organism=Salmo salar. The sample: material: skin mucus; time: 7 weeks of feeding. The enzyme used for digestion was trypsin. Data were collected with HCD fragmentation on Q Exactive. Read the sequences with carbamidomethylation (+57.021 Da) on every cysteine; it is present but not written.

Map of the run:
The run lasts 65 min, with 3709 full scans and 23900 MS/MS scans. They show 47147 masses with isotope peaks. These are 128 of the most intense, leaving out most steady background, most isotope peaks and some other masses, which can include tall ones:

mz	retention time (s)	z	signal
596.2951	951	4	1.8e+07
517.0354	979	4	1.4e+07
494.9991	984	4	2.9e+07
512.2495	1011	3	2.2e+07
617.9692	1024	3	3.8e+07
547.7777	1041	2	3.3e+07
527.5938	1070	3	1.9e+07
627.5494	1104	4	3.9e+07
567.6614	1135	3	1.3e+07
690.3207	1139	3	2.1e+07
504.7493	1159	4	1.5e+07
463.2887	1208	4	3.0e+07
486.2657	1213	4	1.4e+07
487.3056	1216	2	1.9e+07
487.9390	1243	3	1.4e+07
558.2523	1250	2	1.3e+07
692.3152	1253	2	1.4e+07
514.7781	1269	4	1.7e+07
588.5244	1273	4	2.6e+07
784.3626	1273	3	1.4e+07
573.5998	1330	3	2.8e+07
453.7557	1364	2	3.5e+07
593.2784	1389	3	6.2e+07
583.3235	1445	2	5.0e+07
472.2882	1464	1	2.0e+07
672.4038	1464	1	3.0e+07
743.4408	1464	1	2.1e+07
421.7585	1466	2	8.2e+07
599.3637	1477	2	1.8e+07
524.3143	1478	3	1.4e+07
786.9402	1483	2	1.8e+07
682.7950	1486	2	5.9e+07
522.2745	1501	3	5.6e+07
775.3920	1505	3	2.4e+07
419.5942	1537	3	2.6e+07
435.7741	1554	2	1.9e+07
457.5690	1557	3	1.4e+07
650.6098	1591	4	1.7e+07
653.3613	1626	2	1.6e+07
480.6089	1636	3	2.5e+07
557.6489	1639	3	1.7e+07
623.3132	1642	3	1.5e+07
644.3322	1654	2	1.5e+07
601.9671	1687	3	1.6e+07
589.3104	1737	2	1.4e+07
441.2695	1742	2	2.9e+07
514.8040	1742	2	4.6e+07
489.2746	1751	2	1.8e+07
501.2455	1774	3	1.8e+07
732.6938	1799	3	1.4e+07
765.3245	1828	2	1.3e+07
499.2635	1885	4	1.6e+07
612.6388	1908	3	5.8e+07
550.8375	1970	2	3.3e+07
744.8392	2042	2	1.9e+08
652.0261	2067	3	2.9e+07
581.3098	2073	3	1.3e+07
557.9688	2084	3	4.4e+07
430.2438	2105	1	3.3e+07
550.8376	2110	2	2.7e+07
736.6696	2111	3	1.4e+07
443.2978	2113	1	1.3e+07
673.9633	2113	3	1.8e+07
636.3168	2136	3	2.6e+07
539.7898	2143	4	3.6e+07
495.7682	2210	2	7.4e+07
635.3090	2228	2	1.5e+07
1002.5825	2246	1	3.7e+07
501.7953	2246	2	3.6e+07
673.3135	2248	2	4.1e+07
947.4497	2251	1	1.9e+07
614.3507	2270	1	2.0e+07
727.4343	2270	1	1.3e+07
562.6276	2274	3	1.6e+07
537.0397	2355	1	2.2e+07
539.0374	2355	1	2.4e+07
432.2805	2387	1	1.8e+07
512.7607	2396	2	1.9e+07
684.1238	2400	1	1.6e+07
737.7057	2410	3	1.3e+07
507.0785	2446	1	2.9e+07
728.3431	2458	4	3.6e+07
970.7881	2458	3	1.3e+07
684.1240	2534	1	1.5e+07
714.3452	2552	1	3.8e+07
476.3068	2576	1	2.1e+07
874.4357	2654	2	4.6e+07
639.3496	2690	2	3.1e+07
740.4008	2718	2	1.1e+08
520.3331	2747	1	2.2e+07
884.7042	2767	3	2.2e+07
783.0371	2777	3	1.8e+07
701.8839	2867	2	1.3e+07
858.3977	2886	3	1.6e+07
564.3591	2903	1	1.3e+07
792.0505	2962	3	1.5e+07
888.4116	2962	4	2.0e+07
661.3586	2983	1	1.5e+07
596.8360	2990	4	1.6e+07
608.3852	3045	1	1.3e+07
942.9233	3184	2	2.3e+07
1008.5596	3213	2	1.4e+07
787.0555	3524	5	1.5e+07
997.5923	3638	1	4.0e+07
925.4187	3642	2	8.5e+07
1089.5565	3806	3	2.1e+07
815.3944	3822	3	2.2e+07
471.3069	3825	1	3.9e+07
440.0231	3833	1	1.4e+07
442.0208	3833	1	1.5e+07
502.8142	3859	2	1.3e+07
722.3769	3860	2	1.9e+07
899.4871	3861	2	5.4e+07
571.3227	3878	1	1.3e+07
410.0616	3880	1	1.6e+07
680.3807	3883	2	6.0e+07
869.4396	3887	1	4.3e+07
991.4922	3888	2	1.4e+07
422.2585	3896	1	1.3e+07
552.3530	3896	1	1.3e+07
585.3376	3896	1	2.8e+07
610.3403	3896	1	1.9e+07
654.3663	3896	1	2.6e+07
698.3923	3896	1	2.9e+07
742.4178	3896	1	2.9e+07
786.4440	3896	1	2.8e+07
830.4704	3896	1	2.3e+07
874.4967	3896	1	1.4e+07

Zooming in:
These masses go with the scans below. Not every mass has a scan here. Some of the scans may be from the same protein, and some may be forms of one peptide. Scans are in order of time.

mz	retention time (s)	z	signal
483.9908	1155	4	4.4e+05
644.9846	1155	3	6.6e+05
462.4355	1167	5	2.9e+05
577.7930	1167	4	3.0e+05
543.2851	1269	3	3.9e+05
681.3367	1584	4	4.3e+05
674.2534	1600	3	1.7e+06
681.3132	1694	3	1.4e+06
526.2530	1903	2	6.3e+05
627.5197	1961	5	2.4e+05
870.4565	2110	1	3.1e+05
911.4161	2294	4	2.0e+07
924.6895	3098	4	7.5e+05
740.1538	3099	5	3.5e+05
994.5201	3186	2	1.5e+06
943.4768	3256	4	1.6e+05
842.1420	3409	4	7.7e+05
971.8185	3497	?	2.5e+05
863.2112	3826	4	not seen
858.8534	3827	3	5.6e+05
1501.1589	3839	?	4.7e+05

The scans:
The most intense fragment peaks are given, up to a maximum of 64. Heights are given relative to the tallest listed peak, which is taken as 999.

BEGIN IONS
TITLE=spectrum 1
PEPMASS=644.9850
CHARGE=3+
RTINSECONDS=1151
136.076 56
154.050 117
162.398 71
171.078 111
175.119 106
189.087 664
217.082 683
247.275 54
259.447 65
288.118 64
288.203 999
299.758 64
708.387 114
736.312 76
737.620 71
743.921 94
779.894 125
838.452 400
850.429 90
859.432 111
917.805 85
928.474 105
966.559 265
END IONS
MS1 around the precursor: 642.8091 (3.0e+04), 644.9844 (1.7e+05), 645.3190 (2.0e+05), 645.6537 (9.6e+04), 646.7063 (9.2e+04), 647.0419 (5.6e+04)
Candidate: SEASGSGVEYKAQHVDLR
Probability correct: 0.90
Protein: Bryoporin isoform X2 (LOC106601040, A0A1S3R8D0)
Explained peaks:
ion	m/z
Imm-Y	136.08
y1	175.12
a2	189.09
b2	217.08
b3	288.12
y2	288.20
y7	838.45
y16-17^2	850.43

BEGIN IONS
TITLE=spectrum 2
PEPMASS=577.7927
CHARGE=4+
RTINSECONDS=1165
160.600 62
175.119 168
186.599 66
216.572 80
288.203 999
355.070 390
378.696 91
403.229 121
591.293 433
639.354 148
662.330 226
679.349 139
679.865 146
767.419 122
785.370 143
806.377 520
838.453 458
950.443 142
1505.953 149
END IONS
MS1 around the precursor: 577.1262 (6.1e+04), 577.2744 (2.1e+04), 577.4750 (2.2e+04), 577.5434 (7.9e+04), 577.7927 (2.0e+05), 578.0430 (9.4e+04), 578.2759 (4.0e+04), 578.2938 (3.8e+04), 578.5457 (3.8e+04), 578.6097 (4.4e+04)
Candidate: FARSEASGSGVEYKAQHVDLR picked at isotope +1
Probability correct: 0.99
Protein: Bryoporin isoform X2 (LOC106601040, A0A1S3R8D0)
Explained peaks:
ion	m/z
y1	175.12
y2	288.20
y3	403.23
b5	591.29
y5	639.35
b6	662.33
y6	767.42
b8	806.38
y7	838.45
b10	950.44

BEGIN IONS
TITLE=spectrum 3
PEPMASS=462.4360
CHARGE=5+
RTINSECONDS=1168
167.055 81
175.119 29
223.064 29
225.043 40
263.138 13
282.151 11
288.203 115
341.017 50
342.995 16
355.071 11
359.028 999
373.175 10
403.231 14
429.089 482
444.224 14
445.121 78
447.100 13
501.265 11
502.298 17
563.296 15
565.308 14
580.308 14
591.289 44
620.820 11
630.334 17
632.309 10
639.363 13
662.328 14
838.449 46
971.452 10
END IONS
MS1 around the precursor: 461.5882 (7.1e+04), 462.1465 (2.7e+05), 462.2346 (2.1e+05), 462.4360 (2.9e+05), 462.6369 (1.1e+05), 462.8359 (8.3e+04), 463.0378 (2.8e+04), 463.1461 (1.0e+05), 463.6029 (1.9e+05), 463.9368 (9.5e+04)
Candidate: FARSEASGSGVEYKAQHVDLR picked at isotope +1
Probability correct: 0.90
Protein: Bryoporin isoform X2 (LOC106601040, A0A1S3R8D0)
Explained peaks:
ion	m/z
y1	175.12
y2	288.20
y3	403.23
y13^3	501.27
y4	502.30
a5	563.30
y9^2	565.31
b5	591.29
y10-18^2	620.82
y5	639.36
b6	662.33
y7	838.45

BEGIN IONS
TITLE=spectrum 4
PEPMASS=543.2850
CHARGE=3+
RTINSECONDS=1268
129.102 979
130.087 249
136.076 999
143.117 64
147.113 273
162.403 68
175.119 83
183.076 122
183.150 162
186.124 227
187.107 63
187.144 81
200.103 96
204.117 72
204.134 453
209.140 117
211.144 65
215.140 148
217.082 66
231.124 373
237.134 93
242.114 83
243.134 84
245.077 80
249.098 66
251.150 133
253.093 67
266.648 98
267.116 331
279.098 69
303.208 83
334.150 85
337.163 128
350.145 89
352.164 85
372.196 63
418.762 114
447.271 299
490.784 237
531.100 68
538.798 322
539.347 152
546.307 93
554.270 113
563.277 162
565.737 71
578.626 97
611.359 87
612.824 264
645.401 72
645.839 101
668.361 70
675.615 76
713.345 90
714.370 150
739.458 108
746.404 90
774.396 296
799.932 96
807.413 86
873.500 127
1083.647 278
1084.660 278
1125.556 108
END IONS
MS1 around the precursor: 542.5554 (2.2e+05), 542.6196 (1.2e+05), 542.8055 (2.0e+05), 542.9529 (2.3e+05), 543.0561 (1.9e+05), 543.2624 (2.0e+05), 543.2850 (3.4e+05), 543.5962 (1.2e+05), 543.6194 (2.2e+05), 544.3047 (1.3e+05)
Candidate: AQHVDLRATMSNVGK picked at isotope +1
Probability correct: 0.99
Protein: Bryoporin isoform X2 (LOC106601040, A0A1S3R8D0)
Explained peaks:
ion	m/z
y1-18	129.10
y1-17	130.09
y1	147.11
b2-17	183.08
y2-18	186.12
y2-17	187.11
b2	200.10
y2	204.13
y3	303.21
b3	337.16
int HVD	352.16
y10^2	538.80
y12^2	645.84
y13^2	714.37
y8	807.41

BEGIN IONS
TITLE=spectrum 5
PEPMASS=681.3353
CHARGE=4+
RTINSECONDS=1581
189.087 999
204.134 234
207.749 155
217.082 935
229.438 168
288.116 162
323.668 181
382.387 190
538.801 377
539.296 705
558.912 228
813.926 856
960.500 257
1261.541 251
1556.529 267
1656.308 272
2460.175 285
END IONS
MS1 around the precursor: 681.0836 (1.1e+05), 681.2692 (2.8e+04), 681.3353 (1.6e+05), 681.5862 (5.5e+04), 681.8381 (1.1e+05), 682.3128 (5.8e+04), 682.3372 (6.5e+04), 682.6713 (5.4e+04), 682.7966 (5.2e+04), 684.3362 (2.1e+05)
Candidate: SEASGSGVEYKAQHVDLRATMSNVGK picked at isotope +1
Probability correct: 0.60
Protein: Bryoporin isoform X2 (LOC106601040, A0A1S3R8D0), if the peptide is right
Explained peaks:
ion	m/z
a2	189.09
y2	204.13
b2	217.08
b3	288.12
y10^2	538.80
y15^2	813.93

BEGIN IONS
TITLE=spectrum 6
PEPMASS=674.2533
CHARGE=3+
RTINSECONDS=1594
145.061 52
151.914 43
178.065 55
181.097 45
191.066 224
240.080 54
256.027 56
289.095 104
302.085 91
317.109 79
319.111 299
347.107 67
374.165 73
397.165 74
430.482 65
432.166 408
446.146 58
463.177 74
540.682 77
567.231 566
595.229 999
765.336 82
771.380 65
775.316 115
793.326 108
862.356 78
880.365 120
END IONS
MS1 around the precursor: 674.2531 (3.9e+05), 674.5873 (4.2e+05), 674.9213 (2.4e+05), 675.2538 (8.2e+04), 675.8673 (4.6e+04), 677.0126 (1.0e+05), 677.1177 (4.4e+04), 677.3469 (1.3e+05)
Candidate: unknown

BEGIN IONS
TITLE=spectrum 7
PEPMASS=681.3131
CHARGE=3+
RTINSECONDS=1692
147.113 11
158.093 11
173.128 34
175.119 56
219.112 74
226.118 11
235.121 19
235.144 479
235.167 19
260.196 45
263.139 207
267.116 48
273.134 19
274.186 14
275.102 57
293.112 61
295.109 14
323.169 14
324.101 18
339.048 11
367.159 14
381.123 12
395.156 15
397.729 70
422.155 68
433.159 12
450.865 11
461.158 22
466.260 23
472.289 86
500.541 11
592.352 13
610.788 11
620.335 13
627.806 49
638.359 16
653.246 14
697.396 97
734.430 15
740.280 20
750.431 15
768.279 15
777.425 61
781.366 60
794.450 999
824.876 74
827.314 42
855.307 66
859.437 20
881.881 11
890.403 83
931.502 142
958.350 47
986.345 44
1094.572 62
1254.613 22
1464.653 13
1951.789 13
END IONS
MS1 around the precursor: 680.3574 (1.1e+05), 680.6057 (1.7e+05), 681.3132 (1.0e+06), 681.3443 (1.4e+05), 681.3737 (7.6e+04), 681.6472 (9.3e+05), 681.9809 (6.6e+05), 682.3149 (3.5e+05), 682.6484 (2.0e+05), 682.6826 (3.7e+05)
Candidate: VYMSSGYCYHPPQPTVR
Probability correct: 0.99
Protein: Bryoporin isoform X2 (LOC106601040, A0A1S3R8D0)
Explained peaks:
ion	m/z
y1-17	158.09
y1	175.12
int PQ	226.12
int HP	235.12
a2	235.14
b2	263.14
int YM-28	267.12
y2	274.19
int YM	295.11
int PPQ	323.17
int YC	324.10
int GYC	381.12
int SSGY	395.16
y7^2	397.73
int CYH	461.16
y8^2	466.26
y4	472.29
int PPQPTV	620.34
y10^2	627.81
y6	697.40
y7-17	777.43
y13^2	781.37
y7	794.45
y14^2	824.88
y15-17^2	881.88
y15^2	890.40
y8	931.50
y9	1094.57
y10	1254.61

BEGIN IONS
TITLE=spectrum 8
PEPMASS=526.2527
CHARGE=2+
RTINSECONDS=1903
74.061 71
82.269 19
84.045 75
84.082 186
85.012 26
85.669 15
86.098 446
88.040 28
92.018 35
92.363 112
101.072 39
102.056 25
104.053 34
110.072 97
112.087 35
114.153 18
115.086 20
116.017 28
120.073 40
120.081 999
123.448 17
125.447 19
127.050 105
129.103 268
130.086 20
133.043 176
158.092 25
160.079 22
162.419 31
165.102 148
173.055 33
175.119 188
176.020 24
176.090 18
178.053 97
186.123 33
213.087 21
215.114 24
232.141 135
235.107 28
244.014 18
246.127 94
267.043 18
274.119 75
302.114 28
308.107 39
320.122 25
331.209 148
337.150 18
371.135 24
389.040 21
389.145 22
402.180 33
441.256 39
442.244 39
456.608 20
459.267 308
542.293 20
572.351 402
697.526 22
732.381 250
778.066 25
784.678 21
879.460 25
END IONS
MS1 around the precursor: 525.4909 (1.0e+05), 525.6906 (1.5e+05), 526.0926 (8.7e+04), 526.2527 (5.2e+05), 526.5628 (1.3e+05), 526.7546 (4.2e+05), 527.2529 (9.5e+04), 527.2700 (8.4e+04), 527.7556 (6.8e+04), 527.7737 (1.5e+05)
Candidate: GDFCIQVGR
Probability correct: 0.99
Protein: Nucleoside diphosphate kinase (LOC100136353, O57560)
Explained peaks:
ion	m/z
Imm-Q-17	84.05
Imm-L/I	86.10
Imm-D	88.04
Imm-Q	101.07
Imm-R-17	112.09
Imm-F	120.08
Imm-C(cam)	133.04
y1-17	158.09
b2	173.06
y1	175.12
y2-17	215.11
y2	232.14
b3-18	302.11
int FC	308.11
b3	320.12
y3	331.21
int CIQ	402.18
y4-18	441.26
y4-17	442.24
y4	459.27
y5	572.35
y6	732.38

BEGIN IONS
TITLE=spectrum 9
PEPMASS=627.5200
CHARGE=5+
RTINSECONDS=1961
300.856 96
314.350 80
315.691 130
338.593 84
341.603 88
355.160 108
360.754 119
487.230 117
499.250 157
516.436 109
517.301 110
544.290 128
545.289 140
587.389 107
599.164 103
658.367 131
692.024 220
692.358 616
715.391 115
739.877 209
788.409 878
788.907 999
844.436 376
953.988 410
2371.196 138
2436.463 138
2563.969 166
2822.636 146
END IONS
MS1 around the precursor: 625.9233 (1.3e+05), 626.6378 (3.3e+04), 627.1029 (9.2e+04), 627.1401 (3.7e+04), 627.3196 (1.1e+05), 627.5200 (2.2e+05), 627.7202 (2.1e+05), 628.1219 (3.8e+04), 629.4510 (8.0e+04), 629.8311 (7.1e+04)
Candidate: TGRVMLGETNPADSKPGTIRGDFCIQVGR picked at isotope +1
Probability correct: 0.90
Protein: Nucleoside diphosphate kinase (LOC100136353, O57560)
Explained peaks:
ion	m/z
int PADSK	499.25
b5	545.29
b6	658.37
y19^3	692.02
y19^3 13C	692.36
b7	715.39
y13^2	739.88
y14^2	788.41
y14^2 13C	788.91
b8	844.44

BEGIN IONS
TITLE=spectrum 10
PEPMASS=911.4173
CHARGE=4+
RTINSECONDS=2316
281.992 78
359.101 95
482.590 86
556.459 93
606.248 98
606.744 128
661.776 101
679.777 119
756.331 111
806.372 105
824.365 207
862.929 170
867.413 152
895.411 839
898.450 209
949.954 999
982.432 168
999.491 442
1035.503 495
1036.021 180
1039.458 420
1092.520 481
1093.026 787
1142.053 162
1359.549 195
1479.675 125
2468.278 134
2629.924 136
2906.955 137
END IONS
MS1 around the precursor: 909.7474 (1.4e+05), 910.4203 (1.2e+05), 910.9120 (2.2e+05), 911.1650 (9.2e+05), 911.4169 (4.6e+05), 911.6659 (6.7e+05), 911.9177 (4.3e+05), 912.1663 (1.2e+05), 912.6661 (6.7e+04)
Candidate: no reliable match

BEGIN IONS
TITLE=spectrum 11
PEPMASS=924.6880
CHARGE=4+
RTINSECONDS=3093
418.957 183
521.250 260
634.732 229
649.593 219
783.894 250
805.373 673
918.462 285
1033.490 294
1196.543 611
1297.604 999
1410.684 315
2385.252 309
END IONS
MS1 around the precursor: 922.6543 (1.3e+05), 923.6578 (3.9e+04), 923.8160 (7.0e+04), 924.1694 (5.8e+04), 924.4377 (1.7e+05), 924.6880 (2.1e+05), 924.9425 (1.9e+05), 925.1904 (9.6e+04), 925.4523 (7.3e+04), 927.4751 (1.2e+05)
Candidate: TTKTEVCSFTKDDDTATGAVGVLTYDLFHMQSR picked at isotope +1
Probability correct: 0.90
Protein: Bryoporin isoform X2 (LOC106601040, A0A1S3R8D0)
Explained peaks:
ion	m/z
y4	521.25
y13^2	783.89
y6	805.37
y7	918.46
y8	1033.49
y9	1196.54
y10	1297.60
y11	1410.68

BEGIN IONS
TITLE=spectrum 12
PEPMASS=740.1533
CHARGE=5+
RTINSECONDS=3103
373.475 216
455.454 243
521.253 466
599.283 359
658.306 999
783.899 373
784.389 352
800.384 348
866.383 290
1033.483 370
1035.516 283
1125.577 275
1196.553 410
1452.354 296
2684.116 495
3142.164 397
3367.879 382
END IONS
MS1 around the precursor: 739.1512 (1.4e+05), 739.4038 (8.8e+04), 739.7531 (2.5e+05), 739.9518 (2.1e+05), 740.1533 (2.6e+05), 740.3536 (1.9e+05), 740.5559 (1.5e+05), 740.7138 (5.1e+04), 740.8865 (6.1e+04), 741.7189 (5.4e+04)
Candidate: TTKTEVCSFTKDDDTATGAVGVLTYDLFHMQSR picked at isotope +2
Probability correct: 0.60
Protein: Bryoporin isoform X2 (LOC106601040, A0A1S3R8D0), if the peptide is right
Explained peaks:
ion	m/z
y4	521.25
y5	658.31
y13^2	783.90
y8	1033.48
y9	1196.55

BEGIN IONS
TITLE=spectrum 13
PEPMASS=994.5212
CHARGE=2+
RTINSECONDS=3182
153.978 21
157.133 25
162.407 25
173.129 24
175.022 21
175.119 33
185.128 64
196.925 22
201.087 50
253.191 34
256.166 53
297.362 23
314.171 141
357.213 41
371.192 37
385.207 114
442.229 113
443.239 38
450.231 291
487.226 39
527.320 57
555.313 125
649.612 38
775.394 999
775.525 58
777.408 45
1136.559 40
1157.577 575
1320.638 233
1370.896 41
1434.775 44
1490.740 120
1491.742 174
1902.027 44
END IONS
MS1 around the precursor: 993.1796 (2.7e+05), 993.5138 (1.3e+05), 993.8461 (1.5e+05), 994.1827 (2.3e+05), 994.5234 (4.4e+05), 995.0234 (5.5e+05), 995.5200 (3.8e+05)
Candidate: AIAELGIYPAVDPLDSTSR
Probability correct: 0.99
Protein: ATP synthase subunit beta (LOC100196679, A0A1S3MVJ3)
Explained peaks:
ion	m/z
a2	157.13
y1	175.12
b2	185.13
int AE	201.09
b3	256.17
int IAE	314.17
a4	357.21
int AELG	371.19
b4	385.21
y4	450.23
a6	527.32
b6	555.31
y7	775.39
y11	1157.58
y12	1320.64
y14	1490.74
y14 13C	1491.74

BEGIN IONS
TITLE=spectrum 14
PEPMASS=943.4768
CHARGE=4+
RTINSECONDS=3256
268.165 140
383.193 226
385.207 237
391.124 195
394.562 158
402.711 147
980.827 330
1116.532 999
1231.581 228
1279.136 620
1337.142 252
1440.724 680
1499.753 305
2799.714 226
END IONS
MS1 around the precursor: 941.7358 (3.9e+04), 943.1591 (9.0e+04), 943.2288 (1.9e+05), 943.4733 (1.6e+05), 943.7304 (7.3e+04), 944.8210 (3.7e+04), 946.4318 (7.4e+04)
Candidate: AIAELGIYPAVDPLDSTSRIMDPNIVGAEHYDVAR picked at isotope +2
Probability correct: 0.60
Protein: ATP synthase subunit beta (LOC100196679, A0A1S3MVJ3), if the peptide is right
Explained peaks:
ion	m/z
int PAV	268.17
int PAVD	383.19
b4	385.21
y10	1116.53
y13	1440.72

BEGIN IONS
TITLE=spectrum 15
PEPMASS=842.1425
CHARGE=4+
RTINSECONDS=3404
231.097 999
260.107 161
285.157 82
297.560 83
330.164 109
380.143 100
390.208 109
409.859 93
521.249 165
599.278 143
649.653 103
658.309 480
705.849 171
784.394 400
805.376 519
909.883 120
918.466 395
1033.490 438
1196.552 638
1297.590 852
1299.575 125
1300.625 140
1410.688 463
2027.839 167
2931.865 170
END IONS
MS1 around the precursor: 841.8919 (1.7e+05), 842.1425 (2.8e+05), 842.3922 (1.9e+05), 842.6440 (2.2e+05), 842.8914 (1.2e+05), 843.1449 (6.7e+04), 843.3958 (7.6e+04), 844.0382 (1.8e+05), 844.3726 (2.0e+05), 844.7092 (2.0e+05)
Candidate: TEVCSFTKDDDTATGAVGVLTYDLFHMQSR picked at isotope +1
Probability correct: 0.90
Protein: Bryoporin isoform X2 (LOC106601040, A0A1S3R8D0)
Explained peaks:
ion	m/z
b2	231.10
int VC	260.11
int GAVG	285.16
b3	330.16
int TYD	380.14
y3	390.21
y4	521.25
y5	658.31
y11^2	705.85
y6	805.38
y7	918.47
y8	1033.49
y9	1196.55
y10	1297.59
y11	1410.69

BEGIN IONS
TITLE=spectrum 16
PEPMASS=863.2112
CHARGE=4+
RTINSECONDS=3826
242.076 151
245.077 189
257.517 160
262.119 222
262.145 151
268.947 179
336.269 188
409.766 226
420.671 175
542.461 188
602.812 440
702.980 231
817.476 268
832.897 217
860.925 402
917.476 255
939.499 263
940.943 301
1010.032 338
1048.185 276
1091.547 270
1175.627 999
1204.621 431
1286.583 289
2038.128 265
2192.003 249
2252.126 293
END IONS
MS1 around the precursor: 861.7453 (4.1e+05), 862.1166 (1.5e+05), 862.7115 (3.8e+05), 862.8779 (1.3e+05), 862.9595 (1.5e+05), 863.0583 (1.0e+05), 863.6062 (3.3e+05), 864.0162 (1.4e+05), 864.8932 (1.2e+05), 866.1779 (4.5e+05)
Candidate: ILQDYKSLQDIIAILGMDELSEEDKLIVSR picked at isotope +2
Probability correct: 0.60
Protein: ATP synthase subunit beta (LOC100196679, A0A1S3MVJ3), if the peptide is right
Explained peaks:
ion	m/z
b10^2	602.81
y15^2	860.93
y10	1175.63
b10	1204.62

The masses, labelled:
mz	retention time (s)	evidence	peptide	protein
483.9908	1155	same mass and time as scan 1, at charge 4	SEASGSGVEYKAQHVDLR	Bryoporin isoform X2 (A0A1S3R8D0)
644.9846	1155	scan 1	SEASGSGVEYKAQHVDLR	Bryoporin isoform X2 (A0A1S3R8D0)
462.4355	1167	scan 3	FARSEASGSGVEYKAQHVDLR picked at isotope +1	Bryoporin isoform X2 (A0A1S3R8D0)
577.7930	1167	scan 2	FARSEASGSGVEYKAQHVDLR picked at isotope +1	Bryoporin isoform X2 (A0A1S3R8D0)
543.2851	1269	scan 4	AQHVDLRATMSNVGK picked at isotope +1	Bryoporin isoform X2 (A0A1S3R8D0)
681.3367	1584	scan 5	SEASGSGVEYKAQHVDLRATMSNVGK picked at isotope +1 (uncertain)	Bryoporin isoform X2 (A0A1S3R8D0), if the peptide is right
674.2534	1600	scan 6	unknown	-
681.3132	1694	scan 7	VYMSSGYCYHPPQPTVR	Bryoporin isoform X2 (A0A1S3R8D0)
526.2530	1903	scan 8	GDFCIQVGR	Nucleoside diphosphate kinase (O57560)
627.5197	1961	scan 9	TGRVMLGETNPADSKPGTIRGDFCIQVGR picked at isotope +1	Nucleoside diphosphate kinase (O57560)
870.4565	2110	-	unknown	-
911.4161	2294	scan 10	unknown	-
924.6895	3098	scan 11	TTKTEVCSFTKDDDTATGAVGVLTYDLFHMQSR picked at isotope +1	Bryoporin isoform X2 (A0A1S3R8D0)
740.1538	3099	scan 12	TTKTEVCSFTKDDDTATGAVGVLTYDLFHMQSR picked at isotope +2 (uncertain)	Bryoporin isoform X2 (A0A1S3R8D0), if the peptide is right
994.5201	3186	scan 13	AIAELGIYPAVDPLDSTSR	ATP synthase subunit beta (A0A1S3MVJ3)
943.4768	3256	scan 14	AIAELGIYPAVDPLDSTSRIMDPNIVGAEHYDVAR picked at isotope +2 (uncertain)	ATP synthase subunit beta (A0A1S3MVJ3), if the peptide is right
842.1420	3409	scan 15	TEVCSFTKDDDTATGAVGVLTYDLFHMQSR picked at isotope +1	Bryoporin isoform X2 (A0A1S3R8D0)
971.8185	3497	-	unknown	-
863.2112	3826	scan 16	ILQDYKSLQDIIAILGMDELSEEDKLIVSR picked at isotope +2 (uncertain)	ATP synthase subunit beta (A0A1S3MVJ3), if the peptide is right
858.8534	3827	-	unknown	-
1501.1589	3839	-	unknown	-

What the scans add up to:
- Scans 1, 2, 3, 4, 7, 11 and 15: 6 peptides of Bryoporin isoform X2 (LOC106601040, A0A1S3R8D0). These scans cover residues 96-145 and 196-224 of its 236 residues. Scans 5 and 12 may belong here too.
- Scans 8 and 9: 2 peptides of Nucleoside diphosphate kinase (LOC100136353, O57560). These scans cover residues 86-114 of its 151 residues.